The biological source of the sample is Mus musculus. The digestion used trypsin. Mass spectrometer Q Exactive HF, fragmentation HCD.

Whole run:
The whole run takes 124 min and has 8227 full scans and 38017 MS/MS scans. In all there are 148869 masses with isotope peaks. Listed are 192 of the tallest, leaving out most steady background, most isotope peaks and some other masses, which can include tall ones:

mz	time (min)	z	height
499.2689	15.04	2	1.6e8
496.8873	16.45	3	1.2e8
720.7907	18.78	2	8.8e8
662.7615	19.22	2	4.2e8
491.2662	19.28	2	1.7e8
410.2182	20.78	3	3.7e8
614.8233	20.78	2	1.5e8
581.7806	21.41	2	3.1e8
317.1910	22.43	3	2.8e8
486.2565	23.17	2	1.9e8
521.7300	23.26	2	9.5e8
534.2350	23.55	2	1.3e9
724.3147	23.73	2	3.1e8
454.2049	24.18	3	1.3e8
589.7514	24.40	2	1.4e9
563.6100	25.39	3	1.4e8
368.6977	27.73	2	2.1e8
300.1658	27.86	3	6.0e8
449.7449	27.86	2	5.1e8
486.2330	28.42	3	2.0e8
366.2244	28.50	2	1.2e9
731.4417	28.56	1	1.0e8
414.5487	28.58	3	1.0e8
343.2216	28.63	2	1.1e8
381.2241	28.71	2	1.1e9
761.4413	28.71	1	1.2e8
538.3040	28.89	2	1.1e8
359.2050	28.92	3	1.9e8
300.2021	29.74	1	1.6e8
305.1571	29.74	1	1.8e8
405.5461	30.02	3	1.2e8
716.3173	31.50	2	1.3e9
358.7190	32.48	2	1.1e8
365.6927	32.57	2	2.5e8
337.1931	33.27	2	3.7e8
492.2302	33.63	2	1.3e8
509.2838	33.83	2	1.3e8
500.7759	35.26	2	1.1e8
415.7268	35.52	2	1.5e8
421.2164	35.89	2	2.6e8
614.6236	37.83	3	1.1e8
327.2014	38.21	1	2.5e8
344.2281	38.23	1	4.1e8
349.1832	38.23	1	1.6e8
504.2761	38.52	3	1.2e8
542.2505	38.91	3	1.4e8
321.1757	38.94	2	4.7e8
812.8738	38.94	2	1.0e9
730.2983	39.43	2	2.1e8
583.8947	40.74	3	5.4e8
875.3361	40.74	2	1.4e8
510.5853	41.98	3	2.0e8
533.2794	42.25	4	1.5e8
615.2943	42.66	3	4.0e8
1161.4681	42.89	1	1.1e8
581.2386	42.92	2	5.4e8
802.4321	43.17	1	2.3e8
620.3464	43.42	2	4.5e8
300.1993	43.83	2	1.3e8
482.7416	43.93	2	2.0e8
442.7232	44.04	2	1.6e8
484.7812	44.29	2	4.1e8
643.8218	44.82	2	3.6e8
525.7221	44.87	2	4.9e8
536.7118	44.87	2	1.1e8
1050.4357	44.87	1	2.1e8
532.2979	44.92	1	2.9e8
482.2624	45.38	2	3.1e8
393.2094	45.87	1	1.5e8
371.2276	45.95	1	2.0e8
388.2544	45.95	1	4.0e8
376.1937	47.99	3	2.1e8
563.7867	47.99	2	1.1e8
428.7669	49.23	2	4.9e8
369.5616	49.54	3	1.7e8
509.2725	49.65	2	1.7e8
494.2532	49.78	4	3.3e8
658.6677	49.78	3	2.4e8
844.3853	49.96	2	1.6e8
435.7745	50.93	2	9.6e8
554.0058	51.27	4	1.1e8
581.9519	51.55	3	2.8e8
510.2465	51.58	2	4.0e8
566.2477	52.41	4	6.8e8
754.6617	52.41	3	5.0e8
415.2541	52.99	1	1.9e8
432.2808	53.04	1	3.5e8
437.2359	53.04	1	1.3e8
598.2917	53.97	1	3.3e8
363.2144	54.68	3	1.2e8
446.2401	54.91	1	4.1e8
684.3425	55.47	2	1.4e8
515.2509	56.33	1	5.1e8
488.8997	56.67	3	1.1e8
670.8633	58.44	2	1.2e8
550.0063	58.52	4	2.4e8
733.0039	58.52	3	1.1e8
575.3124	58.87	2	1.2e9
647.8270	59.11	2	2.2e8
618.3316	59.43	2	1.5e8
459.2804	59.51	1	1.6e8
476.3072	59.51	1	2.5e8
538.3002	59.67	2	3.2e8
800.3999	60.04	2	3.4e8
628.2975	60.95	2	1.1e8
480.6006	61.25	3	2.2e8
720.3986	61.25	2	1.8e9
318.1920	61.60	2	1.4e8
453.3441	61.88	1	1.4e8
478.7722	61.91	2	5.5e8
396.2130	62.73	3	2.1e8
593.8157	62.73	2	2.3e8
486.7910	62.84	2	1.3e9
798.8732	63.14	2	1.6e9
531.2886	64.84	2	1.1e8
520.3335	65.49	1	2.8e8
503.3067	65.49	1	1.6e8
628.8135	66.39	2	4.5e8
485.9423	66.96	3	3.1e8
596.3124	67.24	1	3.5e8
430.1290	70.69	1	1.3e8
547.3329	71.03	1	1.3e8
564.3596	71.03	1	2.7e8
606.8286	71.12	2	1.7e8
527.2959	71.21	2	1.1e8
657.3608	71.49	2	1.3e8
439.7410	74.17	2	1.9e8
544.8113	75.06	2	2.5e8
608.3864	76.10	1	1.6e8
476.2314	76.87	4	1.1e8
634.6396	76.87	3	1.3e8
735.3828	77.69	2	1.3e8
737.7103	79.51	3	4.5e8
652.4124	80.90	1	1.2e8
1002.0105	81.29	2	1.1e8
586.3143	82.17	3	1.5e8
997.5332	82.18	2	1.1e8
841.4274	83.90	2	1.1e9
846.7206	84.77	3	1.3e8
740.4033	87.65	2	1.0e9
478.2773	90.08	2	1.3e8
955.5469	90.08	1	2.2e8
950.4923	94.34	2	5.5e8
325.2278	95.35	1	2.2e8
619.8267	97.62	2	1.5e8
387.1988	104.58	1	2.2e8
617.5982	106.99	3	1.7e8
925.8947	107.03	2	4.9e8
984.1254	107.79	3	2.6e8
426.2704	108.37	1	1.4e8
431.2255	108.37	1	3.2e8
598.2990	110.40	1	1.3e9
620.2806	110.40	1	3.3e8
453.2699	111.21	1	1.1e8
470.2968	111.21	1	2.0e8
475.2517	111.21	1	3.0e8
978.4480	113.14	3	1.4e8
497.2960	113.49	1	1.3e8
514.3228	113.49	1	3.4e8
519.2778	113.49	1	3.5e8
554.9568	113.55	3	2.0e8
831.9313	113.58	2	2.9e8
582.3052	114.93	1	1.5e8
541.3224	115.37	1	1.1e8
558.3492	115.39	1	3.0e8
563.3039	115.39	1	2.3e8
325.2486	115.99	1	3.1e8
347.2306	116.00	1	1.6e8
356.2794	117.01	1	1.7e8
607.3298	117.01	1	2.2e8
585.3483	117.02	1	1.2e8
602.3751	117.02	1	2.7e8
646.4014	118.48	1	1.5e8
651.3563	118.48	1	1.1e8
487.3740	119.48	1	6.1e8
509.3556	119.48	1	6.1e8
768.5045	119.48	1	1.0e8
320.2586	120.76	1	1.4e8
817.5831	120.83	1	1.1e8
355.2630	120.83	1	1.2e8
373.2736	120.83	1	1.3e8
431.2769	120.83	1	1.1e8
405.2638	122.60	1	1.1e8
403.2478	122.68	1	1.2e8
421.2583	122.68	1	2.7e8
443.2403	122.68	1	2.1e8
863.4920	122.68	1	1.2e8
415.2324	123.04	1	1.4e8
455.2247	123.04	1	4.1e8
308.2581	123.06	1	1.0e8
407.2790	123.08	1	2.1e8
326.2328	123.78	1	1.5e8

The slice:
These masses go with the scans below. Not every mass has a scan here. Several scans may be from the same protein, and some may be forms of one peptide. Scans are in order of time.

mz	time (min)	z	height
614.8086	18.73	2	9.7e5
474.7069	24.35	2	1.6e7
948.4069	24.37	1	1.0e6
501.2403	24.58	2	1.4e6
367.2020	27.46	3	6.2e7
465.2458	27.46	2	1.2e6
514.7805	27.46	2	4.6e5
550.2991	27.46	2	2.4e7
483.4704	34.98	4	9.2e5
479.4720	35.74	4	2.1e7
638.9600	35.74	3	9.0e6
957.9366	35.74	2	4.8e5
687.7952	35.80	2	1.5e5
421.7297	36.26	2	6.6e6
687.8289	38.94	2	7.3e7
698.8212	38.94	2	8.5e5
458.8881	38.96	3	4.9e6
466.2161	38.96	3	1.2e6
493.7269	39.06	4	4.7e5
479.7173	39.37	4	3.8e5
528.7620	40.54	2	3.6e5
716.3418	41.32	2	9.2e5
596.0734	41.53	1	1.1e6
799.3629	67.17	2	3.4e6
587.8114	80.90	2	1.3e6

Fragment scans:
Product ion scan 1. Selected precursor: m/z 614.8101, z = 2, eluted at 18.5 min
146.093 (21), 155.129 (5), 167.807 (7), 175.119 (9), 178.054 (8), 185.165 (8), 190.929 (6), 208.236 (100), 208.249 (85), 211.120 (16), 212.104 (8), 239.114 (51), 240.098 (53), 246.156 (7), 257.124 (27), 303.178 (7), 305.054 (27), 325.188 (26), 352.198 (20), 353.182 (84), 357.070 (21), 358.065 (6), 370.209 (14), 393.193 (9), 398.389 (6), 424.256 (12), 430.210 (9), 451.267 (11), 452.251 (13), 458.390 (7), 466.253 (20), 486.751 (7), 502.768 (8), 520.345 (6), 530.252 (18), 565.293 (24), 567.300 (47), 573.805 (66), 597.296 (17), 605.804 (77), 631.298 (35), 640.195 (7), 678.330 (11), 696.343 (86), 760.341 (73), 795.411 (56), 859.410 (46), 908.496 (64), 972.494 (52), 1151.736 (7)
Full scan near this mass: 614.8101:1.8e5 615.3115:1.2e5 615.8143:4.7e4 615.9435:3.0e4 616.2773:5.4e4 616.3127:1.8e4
Suggested sequence: QQLVETHM[Oxidation]AR
Posterior probability: 0.99
Protein: Amyloid-beta precursor protein (App, P12023)
Matched peaks:
696.343: y6-CH4SO
353.182: b3-NH3
605.804: prec-H2O++
760.341: y6
908.496: y8-CH4SO
795.411: y7-CH4SO
240.098: b2-NH3
972.494: y8
239.114: b2-H2O
567.300: y5-CH4SO
859.410: y7
631.298: y5
257.124: b2
352.198: b3-H2O
466.253: y4-CH4SO
530.252: y4
370.209: b3
452.251: b4-NH3
451.267: b4-H2O
393.193: y3
430.210: y7++
175.119: y1
486.751: y8++
246.156: y2

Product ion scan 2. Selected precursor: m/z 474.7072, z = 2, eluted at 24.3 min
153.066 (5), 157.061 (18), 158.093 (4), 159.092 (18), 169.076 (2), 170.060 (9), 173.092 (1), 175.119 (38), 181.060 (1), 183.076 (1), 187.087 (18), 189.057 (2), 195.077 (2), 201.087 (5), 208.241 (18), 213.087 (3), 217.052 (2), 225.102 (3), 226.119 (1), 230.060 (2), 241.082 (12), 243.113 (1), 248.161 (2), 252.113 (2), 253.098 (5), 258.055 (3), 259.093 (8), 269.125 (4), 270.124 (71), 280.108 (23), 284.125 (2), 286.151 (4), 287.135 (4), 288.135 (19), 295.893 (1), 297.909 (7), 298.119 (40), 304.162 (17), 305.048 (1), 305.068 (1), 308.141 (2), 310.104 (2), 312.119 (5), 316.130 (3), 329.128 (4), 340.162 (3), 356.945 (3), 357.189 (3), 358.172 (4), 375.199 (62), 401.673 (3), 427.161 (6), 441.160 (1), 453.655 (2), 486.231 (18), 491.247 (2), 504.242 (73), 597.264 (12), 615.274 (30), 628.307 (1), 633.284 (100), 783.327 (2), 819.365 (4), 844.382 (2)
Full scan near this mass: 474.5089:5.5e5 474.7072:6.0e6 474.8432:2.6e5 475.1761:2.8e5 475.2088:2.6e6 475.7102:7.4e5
Suggested sequence: EWEEAER
Posterior probability: 0.99
Protein: Amyloid-beta precursor protein (App, P12023)
Matched peaks:
633.284: y5
504.242: y4
375.199: y3
298.119: b2-H2O
175.119: y1
615.274: y5-H2O
288.135: a2
159.092: imm(W)
486.231: y4-H2O
304.162: y2
241.082: internal EE-H2O
259.093: internal EE
427.161: b3-H2O
201.087: internal EA
287.135: y2-NH3
358.172: y3-NH3
158.093: y1-NH3
286.151: y2-H2O
819.365: y6
401.673: y6-NH3++
316.130: b2
357.189: y3-H2O
308.141: y5-H2O++
173.092: internal EA-CO
183.076: internal EA-H2O

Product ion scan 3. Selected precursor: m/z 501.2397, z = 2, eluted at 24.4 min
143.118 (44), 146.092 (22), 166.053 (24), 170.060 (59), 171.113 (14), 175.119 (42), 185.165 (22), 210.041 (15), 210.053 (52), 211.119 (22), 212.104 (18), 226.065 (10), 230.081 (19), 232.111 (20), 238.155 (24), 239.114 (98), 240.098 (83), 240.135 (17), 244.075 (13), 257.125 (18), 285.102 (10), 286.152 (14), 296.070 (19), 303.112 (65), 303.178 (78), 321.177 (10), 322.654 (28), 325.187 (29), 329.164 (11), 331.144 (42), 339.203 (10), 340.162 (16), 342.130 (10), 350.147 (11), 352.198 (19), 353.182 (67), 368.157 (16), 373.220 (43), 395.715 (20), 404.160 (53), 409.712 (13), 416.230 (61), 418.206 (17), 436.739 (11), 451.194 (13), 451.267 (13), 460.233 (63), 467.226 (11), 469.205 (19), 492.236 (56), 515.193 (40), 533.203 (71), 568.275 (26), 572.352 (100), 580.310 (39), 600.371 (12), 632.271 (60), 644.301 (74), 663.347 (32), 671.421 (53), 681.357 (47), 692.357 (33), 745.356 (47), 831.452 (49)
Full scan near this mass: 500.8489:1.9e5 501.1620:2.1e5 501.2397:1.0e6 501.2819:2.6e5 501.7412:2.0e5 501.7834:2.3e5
Against scan 1, this peptide measures about 227.14 Da lighter. Shared peaks include scan 1's b2. Moved by the same mass: scan 1's y3 to 166.053 (y1 here), y4 to 303.112 (y2 here), y5 to 404.160 (y3 here), y6 to 533.203 (y4 here), y7 to 632.271 (y5 here).
Suggested sequence: QQLVETHM[Oxidation]
Posterior probability: 0.98
Protein: Amyloid-beta precursor protein (App, P12023)
Matched peaks:
239.114: b2-H2O
240.098: b2-NH3
533.203: y4
353.182: b3-NH3
303.112: y2
632.271: y5
492.236: prec-H2O++
404.160: y3
745.356: y6
681.357: b6-H2O
515.193: y4-H2O
580.310: b5-H2O
568.275: y5-CH4SO
166.053: y1
469.205: y4-CH4SO
352.198: b3-H2O
257.125: b2
368.157: internal ETH
340.162: y3-CH4SO
451.267: b4-H2O
409.712: b7-H2O++
350.147: internal ETH-H2O
467.226: internal VETH
285.102: y2-H2O

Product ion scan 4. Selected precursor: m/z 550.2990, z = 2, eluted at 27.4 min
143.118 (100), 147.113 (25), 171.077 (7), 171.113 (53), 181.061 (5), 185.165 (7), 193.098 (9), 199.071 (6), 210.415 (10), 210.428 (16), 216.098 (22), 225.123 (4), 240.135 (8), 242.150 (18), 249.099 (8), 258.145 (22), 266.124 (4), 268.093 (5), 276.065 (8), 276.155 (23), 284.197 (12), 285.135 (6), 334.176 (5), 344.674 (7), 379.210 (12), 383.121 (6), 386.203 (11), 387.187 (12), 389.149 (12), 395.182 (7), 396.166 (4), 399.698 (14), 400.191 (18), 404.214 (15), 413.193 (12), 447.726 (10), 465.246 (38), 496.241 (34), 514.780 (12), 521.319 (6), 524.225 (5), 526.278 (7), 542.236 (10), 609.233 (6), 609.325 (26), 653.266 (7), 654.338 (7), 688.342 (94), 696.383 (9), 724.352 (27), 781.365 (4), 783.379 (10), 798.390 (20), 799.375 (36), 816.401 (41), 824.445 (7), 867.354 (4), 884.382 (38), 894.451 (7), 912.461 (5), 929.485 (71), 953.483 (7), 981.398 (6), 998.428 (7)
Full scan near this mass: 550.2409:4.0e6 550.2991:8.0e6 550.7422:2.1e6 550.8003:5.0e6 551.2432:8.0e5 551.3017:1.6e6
Suggested sequence: AVIQHFQEK
Posterior probability: 0.99
Protein: Amyloid-beta precursor protein (App, P12023)
Matched peaks:
143.118: a2
688.342: y5
929.485: y7
171.113: b2
816.401: y6
465.246: y7++
799.375: y6-NH3
147.113: y1
276.155: y2
258.145: y2-H2O
798.390: y6-H2O
242.150: internal IQ
400.191: y6-NH3++
404.214: y3
399.698: y6-H2O++
379.210: internal IQH
514.780: y8++
387.187: y3-NH3
284.197: b3
413.193: internal QHF
386.203: y3-H2O
542.236: internal HFQE
696.383: b6
526.278: internal IQHF
344.674: y5++
824.445: b7
953.483: b8
285.135: internal HF
912.461: y7-NH3
266.124: internal QH

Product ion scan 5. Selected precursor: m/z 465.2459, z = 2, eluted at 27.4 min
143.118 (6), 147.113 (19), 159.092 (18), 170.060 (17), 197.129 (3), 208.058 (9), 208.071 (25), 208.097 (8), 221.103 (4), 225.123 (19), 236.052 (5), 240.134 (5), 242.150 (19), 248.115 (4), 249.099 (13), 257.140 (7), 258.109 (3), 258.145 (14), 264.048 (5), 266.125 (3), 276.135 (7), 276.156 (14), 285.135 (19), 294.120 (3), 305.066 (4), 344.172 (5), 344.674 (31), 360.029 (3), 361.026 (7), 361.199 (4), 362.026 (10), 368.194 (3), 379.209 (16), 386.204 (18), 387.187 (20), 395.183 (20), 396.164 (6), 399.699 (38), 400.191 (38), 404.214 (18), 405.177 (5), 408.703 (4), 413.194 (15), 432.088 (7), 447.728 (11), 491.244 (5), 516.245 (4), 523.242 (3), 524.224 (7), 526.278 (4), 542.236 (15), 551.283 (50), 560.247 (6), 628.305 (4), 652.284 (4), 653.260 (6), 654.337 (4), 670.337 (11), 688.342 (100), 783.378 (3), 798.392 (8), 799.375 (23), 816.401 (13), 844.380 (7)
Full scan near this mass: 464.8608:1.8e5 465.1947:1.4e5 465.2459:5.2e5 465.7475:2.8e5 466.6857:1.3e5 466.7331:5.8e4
Against scan 4, the neutral mass is about 170.11 Da lighter. The two peak together, so the shorter may have broken off the longer in the ion source. Shared peaks include that scan's y1, y2, y3, y5, y5++ and y6. Shifted by that mass: that scan's b6 to 526.278 (b4 here), b7 to 654.337 (b5 here), b8 to 783.378 (b6 here).
Suggested sequence: IQHFQEK
Posterior probability: 0.99
Protein: Amyloid-beta precursor protein (App, P12023)
Matched peaks:
688.342: y5
551.283: y4
400.191: y6-NH3++
399.699: y6-H2O++
344.674: y5++
799.375: y6-NH3
387.187: y3-NH3
242.150: b2
225.123: b2-NH3
285.135: internal HF
147.113: y1
404.214: y3
386.204: y3-H2O
379.209: b3
413.194: internal QHF
542.236: internal HFQE
258.145: y2-H2O
276.156: y2
816.401: y6
670.337: y5-H2O
798.392: y6-H2O
257.140: internal HF-CO
276.135: internal FQ
405.177: internal FQE
408.703: y6++
654.337: b5
526.278: b4
361.199: b3-H2O
258.109: internal QE
783.378: b6
266.125: internal QH

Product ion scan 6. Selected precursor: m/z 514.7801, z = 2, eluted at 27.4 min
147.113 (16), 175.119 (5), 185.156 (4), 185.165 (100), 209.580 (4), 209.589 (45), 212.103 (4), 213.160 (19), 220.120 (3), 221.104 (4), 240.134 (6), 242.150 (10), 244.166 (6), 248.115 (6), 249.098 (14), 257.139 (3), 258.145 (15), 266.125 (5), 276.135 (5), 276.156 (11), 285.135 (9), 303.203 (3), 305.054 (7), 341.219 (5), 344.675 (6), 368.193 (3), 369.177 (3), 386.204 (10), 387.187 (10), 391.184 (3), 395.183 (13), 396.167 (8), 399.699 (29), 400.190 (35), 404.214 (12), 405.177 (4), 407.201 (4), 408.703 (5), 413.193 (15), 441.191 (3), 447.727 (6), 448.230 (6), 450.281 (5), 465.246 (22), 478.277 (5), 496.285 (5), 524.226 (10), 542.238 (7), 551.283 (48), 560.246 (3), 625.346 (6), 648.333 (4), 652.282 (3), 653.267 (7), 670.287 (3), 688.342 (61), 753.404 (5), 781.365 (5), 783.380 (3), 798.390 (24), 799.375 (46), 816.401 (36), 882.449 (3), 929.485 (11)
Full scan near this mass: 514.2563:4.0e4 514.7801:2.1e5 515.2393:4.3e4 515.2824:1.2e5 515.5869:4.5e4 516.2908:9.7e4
Compared with scan 4, this peptide measures about 71.04 Da lighter. The two peak together, so the shorter may have broken off the longer in the ion source. Shared peaks include scan 4's y1, y2, y3, y5, y5++, y6, y7 and y7++. Shifted by that mass: scan 4's b3 to 213.160 (b2 here), b6 to 625.346 (b5 here), b7 to 753.404 (b6 here), b8 to 882.449 (b7 here).
Suggested sequence: VIQHFQEK
Posterior probability: 0.99
Protein: Amyloid-beta precursor protein (App, P12023)
Matched peaks:
185.165: a2
688.342: y5
551.283: y4
799.375: y6-NH3
816.401: y6
400.190: y6-NH3++
399.699: y6-H2O++
798.390: y6-H2O
465.246: y7++
213.160: b2
147.113: y1
413.193: internal QHF
258.145: y2-H2O
404.214: y3
929.485: y7
276.156: y2
386.204: y3-H2O
242.150: internal IQ
387.187: y3-NH3
285.135: internal HF
542.238: internal HFQE
344.675: y5++
625.346: b5
753.404: b6
408.703: y6++
341.219: b3
276.135: internal FQ
266.125: internal QH
478.277: b4
450.281: a4
405.177: internal FQE
882.449: b7
257.139: internal HF-CO

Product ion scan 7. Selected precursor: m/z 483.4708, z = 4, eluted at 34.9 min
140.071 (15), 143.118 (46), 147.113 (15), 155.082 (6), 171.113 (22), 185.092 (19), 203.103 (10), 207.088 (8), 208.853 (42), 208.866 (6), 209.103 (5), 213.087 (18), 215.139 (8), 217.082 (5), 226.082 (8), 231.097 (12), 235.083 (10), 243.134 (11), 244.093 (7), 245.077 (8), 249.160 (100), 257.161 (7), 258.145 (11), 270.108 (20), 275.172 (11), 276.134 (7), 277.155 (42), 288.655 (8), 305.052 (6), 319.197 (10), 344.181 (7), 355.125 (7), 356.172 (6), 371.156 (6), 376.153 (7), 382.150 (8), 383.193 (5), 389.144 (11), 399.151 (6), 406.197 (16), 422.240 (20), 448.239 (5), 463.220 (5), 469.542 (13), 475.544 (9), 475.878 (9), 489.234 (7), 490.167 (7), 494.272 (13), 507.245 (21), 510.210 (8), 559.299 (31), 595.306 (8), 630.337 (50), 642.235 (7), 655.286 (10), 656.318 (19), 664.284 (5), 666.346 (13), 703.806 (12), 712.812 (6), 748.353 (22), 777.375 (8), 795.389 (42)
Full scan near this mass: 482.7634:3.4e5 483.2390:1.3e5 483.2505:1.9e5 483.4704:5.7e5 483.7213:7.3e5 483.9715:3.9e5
Suggested sequence: YLETP[Oxidation]GDENEHAHFQK
Posterior probability: 0.60
Other candidates: YLETPGDENEH[Oxidation]AHFQK - 0.15
The doubt is over which residue is modified.
Protein: Amyloid-beta precursor protein (App, P12023), if the peptide is right
Matched peaks, taking the likeliest candidate:
249.160: a2
630.337: y5
277.155: b2
559.299: y4
507.245: b4
422.240: y3
406.197: b3
147.113: y1
703.806: y12-H2O++
258.145: y2-NH3
275.172: y2
475.878: y12+++ 13C
475.544: y12+++
489.234: b4-H2O
257.161: y2-H2O
344.181: internal LET
356.172: internal AHF
712.812: y12++

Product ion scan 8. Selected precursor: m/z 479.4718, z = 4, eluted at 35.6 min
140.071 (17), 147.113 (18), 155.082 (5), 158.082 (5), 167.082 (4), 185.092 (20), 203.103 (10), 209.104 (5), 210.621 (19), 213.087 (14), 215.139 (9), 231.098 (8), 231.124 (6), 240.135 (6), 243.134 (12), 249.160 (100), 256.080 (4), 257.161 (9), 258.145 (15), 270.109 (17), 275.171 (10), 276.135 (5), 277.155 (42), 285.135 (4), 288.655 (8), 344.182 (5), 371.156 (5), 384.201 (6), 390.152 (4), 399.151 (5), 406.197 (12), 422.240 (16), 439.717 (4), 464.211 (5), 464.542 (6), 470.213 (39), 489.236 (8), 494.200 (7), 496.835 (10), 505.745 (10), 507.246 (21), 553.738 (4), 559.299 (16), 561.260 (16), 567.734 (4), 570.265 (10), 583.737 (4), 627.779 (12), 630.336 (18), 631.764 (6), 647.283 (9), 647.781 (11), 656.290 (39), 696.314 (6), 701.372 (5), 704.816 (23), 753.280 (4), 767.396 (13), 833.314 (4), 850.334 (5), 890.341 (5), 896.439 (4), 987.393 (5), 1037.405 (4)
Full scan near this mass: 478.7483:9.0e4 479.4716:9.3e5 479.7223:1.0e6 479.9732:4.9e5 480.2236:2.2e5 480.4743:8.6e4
Suggested sequence: YLETPGDENEHAHFQK
Posterior probability: 0.99
Protein: Amyloid-beta precursor protein (App, P12023)
Matched peaks:
249.160: a2
277.155: b2
656.290: y11++
470.213: y12+++
704.816: y12++
507.246: b4
630.336: y5
147.113: y1
270.109: internal PGD
559.299: y4
561.260: y9-H2O++
422.240: y3
258.145: y2-NH3
213.087: internal ET-H2O
767.396: y6
406.197: b3
243.134: internal LE
627.779: y10++
647.781: y11-NH3++
203.103: internal ET-CO
505.745: y8++
275.171: y2
570.265: y9++
257.161: y2-H2O
215.139: internal LE-CO
647.283: y11-H2O++
231.098: internal ET
489.236: b4-H2O
384.201: y6++
155.082: internal PG
276.135: internal FQ
344.182: internal LET
209.104: internal HA
371.156: internal TPGD
399.151: internal PGDE
896.439: y7
439.717: y7-H2O++
285.135: internal HF

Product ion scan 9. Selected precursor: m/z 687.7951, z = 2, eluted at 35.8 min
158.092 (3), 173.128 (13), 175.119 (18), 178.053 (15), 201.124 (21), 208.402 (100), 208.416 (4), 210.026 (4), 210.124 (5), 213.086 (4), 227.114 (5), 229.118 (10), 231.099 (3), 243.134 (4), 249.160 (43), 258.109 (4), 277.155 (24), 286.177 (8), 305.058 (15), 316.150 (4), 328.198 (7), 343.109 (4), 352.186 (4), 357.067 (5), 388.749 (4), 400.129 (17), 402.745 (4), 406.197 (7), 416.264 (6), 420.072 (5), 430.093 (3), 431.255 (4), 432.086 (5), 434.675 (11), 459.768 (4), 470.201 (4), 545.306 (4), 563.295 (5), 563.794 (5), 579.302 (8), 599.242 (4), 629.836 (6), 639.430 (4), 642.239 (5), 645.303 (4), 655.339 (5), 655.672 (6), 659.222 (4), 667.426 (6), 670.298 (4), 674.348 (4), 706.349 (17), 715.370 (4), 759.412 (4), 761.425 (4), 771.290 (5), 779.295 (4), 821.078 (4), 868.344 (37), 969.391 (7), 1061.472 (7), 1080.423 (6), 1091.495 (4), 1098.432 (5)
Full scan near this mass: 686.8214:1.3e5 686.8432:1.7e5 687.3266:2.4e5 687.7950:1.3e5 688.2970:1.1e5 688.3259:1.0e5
Relative to scan 8, this peptide measures about 540.28 Da lighter. Shared peaks include scan 8's b2 and b3. Moved by the same mass, divided by the ion's charge: scan 8's y6 to 227.114 (y2 here), y12++ to 434.675 (y8++ here).
Suggested sequence: YLETPGDENEHA
Posterior probability: 0.99
Protein: Amyloid-beta precursor protein (App, P12023)
Matched peaks:
249.160: a2
868.344: y8
277.155: b2
434.675: y8++
969.391: y9
406.197: b3
1080.423: y10-H2O
1098.432: y10
227.114: y2
642.239: internal PGDENE
771.290: y7
470.201: y4
599.242: y5

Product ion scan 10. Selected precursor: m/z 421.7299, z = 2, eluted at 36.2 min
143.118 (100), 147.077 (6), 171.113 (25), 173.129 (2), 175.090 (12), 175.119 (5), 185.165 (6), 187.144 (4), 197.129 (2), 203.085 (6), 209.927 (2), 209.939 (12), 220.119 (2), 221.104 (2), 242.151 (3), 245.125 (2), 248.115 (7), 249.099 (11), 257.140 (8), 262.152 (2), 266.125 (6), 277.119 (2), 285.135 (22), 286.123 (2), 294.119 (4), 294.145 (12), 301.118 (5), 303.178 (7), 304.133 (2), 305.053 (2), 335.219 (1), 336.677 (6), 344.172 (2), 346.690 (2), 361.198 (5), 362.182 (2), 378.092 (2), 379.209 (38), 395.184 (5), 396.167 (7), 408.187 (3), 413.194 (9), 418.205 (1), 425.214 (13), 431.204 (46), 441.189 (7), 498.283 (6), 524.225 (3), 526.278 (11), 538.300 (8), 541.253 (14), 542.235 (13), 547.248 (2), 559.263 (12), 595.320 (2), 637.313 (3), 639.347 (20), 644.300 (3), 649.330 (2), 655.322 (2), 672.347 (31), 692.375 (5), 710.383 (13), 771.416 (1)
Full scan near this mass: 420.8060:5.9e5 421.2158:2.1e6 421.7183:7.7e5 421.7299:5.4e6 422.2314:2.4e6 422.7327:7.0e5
Compared with scan 4, this peptide measures about 257.14 Da lighter. The peaks in common include that scan's b2. Shifted by that mass, divided by the ion's charge: that scan's y3 to 147.077 (y1 here), y5 to 431.204 (y3 here), y6 to 559.263 (y4 here), y7 to 672.347 (y5 here), y7++ to 336.677 (y5++ here).
Suggested sequence: AVIQHFQ
Posterior probability: 0.99
Protein: Amyloid-beta precursor protein (App, P12023)
Matched peaks:
143.118: a2
431.204: y3
379.209: internal IQH
672.347: y5
171.113: b2
285.135: internal HF
541.253: y4-H2O
542.235: y4-NH3
559.263: y4
294.145: y2
526.278: internal IQHF
413.194: y3-H2O
257.140: internal HF-CO
336.677: y5++
147.077: y1
266.125: internal QH
242.151: internal IQ
655.322: y5-NH3
277.119: y2-NH3
771.416: y6

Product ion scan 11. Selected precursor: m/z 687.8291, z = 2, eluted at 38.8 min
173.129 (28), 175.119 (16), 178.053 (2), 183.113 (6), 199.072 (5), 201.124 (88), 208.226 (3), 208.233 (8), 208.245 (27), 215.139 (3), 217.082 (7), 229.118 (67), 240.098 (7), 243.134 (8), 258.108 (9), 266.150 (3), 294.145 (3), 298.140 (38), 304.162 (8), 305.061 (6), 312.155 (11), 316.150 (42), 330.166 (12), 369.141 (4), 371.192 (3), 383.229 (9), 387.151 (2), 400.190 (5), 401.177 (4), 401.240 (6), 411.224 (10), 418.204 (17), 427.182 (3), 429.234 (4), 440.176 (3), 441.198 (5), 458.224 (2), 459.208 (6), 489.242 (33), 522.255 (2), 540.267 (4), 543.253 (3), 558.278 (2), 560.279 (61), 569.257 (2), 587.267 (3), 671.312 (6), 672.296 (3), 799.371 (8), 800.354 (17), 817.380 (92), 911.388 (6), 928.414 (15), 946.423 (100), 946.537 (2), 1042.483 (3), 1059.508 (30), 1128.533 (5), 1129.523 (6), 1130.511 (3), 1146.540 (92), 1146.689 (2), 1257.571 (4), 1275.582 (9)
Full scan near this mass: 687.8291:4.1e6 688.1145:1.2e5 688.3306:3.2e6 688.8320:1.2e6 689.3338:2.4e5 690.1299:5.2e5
Suggested sequence: VESLEQEAANER
Posterior probability: 0.99
Protein: Amyloid-beta precursor protein (App, P12023)
Matched peaks:
946.423: y8
1146.540: y10
817.380: y7
201.124: a2
229.118: b2
560.279: y5
316.150: b3
298.140: b3-H2O
489.242: y4
1059.508: y9
418.204: y3
800.354: y7-NH3
175.119: y1
928.414: y8-H2O
330.166: internal ESL
312.155: internal ESL-H2O
411.224: b4-H2O
258.108: internal EQ
1275.582: y11
304.162: y2
243.134: internal LE
799.371: y7-H2O
240.098: internal EQ-H2O
217.082: internal ES
401.240: a4
459.208: internal ESLE
671.312: y6-H2O
199.072: internal ES-H2O
400.190: y3-H2O
1128.533: y10-H2O
429.234: b4
369.141: internal EQE-H2O
401.177: y3-NH3
1257.571: y11-H2O
540.267: b5-H2O
543.253: y5-NH3
371.192: internal LEQ
215.139: internal LE-CO
672.296: y6-NH3
1042.483: y9-NH3
558.278: b5
458.224: internal SLEQ
387.151: internal EQE

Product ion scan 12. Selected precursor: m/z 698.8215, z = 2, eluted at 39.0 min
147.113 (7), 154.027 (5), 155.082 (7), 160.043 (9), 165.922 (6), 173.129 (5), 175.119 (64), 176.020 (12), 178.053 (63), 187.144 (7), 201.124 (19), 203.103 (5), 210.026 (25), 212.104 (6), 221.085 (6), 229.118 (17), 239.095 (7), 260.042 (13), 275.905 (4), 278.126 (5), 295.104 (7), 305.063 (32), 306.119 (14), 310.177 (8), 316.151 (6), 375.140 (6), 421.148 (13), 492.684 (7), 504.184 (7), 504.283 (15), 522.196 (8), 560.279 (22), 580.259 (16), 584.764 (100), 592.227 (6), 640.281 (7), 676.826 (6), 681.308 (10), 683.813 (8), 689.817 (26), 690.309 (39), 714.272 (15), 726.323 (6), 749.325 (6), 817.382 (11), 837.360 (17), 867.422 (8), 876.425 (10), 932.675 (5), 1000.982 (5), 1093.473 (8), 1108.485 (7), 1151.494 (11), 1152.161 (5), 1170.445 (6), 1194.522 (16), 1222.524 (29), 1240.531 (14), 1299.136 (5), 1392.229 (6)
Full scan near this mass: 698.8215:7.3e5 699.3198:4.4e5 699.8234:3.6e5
Against scan 11, this peptide measures about 21.98 Da heavier. The peaks in common include that scan's b2, b3, y1, y5 and y7. Moved by the same mass: scan 11's b5 to 580.259.
Suggested sequence: VESLEQEAANER, carrying a sodium ion in place of a proton (+21.982 Da) at an undetermined site
Posterior probability: 0.90
Protein: Amyloid-beta precursor protein (App, P12023)
Matched peaks:
584.764: y10++
175.119: y1
690.309: prec-NH3++
1222.524: b11
689.817: prec-H2O++
560.279: y5
201.124: a2
229.118: b2
837.360: b7
1194.522: a11
580.259: b5
1151.494: y10-NH3
817.382: y7
1093.473: b10
640.281: y11-H2O++
316.151: b3

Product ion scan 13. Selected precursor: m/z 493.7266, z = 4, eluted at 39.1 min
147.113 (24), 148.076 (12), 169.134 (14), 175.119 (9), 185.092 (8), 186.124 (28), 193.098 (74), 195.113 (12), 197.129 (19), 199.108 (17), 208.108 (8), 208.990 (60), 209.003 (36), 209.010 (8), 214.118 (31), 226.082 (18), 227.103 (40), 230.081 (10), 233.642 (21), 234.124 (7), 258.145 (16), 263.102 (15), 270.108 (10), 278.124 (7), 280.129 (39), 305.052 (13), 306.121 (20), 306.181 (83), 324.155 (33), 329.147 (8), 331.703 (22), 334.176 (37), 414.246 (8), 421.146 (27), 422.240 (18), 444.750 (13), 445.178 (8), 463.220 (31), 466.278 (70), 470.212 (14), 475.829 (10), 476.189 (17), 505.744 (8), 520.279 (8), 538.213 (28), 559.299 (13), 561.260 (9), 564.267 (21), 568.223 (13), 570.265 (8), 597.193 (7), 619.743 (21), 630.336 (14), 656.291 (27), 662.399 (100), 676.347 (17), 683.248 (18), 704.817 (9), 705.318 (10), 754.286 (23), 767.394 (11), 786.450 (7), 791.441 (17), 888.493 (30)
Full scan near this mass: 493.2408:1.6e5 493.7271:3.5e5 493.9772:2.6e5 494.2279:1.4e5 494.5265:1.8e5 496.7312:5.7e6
Relative to scan 8, the neutral mass is about 57.02 Da heavier. Recurring here: scan 8's y4, y5, y6, y8++, y9++, y11++, y12++ and y12+++. Moved by the same mass: that scan's b2 to 334.176, b3 to 463.220, b4 to 564.267.
Suggested sequence: [Carbamidomethyl]-YLETPGDENEHAHFQK
Posterior probability: 0.70
Protein: Amyloid-beta precursor protein (App, P12023), if the peptide is right
Matched peaks:
306.181: a2
193.098: a1
334.176: b2
463.220: b3
656.291: y11++
147.113: y1
564.267: b4
422.240: y3
258.145: y2-NH3
470.212: y12+++
630.336: y5
559.299: y4
767.394: y6
270.108: internal PGD
705.318: y12++ 13C
561.260: y9-H2O++
704.817: y12++
570.265: y9++
505.744: y8++

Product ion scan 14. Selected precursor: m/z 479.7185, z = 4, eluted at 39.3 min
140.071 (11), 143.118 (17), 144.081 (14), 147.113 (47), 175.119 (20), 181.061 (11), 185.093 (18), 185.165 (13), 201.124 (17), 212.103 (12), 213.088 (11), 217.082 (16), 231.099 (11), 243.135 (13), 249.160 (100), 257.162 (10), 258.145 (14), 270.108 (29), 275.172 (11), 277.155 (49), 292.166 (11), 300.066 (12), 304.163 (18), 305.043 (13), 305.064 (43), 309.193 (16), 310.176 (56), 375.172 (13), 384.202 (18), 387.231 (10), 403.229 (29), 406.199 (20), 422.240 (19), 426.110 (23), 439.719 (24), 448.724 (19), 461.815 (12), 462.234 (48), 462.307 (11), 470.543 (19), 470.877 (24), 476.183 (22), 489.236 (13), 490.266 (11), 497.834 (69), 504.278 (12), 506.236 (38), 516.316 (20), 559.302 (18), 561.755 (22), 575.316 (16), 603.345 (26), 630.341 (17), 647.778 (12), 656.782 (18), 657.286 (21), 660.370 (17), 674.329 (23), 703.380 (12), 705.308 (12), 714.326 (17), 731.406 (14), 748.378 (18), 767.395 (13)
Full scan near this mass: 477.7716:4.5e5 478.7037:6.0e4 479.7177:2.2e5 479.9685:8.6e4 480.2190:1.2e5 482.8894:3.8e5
Compared with scan 8, this peptide measures about 0.99 Da heavier. Shared peaks include that scan's b3, y1, y2, y3, y4, y5, y6 and y6++. Shifted by that mass, divided by the ion's charge: scan 8's y8++ to 506.236, y11++ to 656.782, y12++ to 705.308, y12+++ to 470.543.
Suggested sequence: YLETPGDEN[Deamidated]EHAHFQK
Posterior probability: 0.98
Protein: Amyloid-beta precursor protein (App, P12023)
Matched peaks:
249.160: a2
277.155: b2
147.113: y1
506.236: y8++
270.108: internal PGD
439.719: y7-H2O++
470.877: y12+++ 13C
561.755: y9-H2O++
657.286: y11++ 13C
406.199: b3
470.543: y12+++
448.724: y7++
422.240: y3
656.782: y11++
384.202: y6++
559.302: y4
630.341: y5
258.145: y2-NH3
767.395: y6
489.236: b4-H2O
647.778: y11-H2O++
705.308: y12++
275.172: y2
257.162: y2-H2O

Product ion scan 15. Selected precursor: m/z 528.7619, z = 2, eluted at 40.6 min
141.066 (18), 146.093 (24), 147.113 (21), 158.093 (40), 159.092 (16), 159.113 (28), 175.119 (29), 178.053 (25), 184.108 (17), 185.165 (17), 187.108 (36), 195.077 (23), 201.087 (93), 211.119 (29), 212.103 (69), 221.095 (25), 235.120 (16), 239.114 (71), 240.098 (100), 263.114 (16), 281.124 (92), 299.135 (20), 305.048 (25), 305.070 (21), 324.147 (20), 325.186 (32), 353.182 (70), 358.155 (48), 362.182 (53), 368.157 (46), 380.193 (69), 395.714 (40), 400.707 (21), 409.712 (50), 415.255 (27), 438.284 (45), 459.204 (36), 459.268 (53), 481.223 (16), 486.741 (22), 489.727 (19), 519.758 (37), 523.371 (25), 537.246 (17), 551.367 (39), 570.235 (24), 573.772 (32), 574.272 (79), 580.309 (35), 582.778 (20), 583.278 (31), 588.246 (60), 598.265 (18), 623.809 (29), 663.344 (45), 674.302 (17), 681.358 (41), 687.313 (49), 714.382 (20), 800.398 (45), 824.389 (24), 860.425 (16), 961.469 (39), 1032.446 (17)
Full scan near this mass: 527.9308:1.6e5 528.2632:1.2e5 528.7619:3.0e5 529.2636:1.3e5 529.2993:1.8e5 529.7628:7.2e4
Against scan 3, this peptide measures about 55.04 Da heavier. Shifted by that mass: scan 3's y1 to 221.095 (y2 here), y2 to 358.155 (y3 here), y3 to 459.204 (y4 here), y4 to 588.246 (y5 here), y5 to 687.313 (y6 here).
Suggested sequence: QQLVETHMA
Posterior probability: 0.99
Protein: Amyloid-beta precursor protein (App, P12023)
Matched peaks:
240.098: b2-NH3
239.114: b2-H2O
353.182: b3-NH3
588.246: y5
409.712: b7-H2O++
687.313: y6
358.155: y3
368.157: internal ETH
800.398: y7
681.358: b6-H2O
519.758: prec-H2O++
459.204: y4
580.309: b5-H2O
221.095: y2
570.235: y5-H2O
400.707: y7++

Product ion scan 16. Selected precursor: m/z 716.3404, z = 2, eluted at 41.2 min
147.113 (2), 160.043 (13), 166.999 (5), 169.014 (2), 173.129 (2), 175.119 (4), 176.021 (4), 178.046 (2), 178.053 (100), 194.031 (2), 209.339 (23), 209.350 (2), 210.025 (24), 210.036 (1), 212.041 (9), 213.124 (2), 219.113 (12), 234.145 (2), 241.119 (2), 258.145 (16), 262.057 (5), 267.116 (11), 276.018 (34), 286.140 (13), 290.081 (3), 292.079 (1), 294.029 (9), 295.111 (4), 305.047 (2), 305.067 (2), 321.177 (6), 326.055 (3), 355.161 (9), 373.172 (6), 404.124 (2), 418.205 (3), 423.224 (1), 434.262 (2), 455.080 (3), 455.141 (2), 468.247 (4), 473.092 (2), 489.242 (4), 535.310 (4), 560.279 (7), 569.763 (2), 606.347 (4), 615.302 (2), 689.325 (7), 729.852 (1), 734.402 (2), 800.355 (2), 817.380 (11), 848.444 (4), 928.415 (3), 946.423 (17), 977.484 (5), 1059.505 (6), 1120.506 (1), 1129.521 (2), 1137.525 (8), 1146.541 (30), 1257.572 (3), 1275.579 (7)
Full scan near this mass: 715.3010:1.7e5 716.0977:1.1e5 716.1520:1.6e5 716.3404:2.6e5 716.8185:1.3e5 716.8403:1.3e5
Relative to scan 11, this peptide measures about 57.02 Da heavier. Recurring here: that scan's y3, y4, y5, y7, y8, y9, y10 and y11. Shifted by that mass: that scan's b2 to 286.140, b3 to 373.172, b5 to 615.302.
Suggested sequence: [Carbamidomethyl]-VESLEQEAANER
Posterior probability: 0.85
Protein: Amyloid-beta precursor protein (App, P12023)
Matched peaks:
1146.541: y10
946.423: y8
258.145: a2
286.140: b2
817.380: y7
355.161: b3-H2O
560.279: y5
1275.579: y11
689.325: y6
373.172: b3
1059.505: y9
175.119: y1
489.242: y4
468.247: b4-H2O
418.205: y3
928.415: y8-H2O
1129.521: y10-NH3
615.302: b5
800.355: y7-NH3

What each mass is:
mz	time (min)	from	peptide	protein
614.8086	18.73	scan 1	QQLVETHM[Oxidation]AR	App
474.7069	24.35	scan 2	EWEEAER	App
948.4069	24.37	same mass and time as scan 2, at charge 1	EWEEAER	App
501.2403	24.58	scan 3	QQLVETHM[Oxidation]	App
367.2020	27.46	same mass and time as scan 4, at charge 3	AVIQHFQEK	App
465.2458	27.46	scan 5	IQHFQEK	App
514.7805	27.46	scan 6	VIQHFQEK	App
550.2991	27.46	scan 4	AVIQHFQEK	App
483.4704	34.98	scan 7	YLETP[Oxidation]GDENEHAHFQK (uncertain)	App, if the peptide is right
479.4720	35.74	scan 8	YLETPGDENEHAHFQK	App
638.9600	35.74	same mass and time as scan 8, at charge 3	YLETPGDENEHAHFQK	App
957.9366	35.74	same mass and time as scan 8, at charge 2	YLETPGDENEHAHFQK	App
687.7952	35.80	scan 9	YLETPGDENEHA	App
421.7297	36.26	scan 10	AVIQHFQ	App
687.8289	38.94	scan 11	VESLEQEAANER	App
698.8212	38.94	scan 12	VESLEQEAANER and a sodium ion in place of a proton (+21.982 Da), position not fixed by the fragments	App
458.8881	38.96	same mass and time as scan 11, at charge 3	VESLEQEAANER	App
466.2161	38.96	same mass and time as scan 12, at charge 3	VESLEQEAANER, carrying a sodium ion in place of a proton (+21.982 Da) at an undetermined site	App
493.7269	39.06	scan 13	[Carbamidomethyl]-YLETPGDENEHAHFQK (uncertain)	App, if the peptide is right
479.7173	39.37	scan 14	YLETPGDEN[Deamidated]EHAHFQK	App
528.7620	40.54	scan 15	QQLVETHMA	App
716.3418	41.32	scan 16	[Carbamidomethyl]-VESLEQEAANER	App
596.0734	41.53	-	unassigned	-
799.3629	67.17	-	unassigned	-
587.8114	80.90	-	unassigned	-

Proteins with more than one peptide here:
- Scans 1, 2, 3, 4, 5, 6, 8, 9, 10, 11, 12, 14, 15 and 16: 11 peptides of Amyloid-beta precursor protein (App, P12023). These scans cover residues 378-393, 412-418 and 430-460 of its 770 residues. Scans 7 and 13 may belong here too.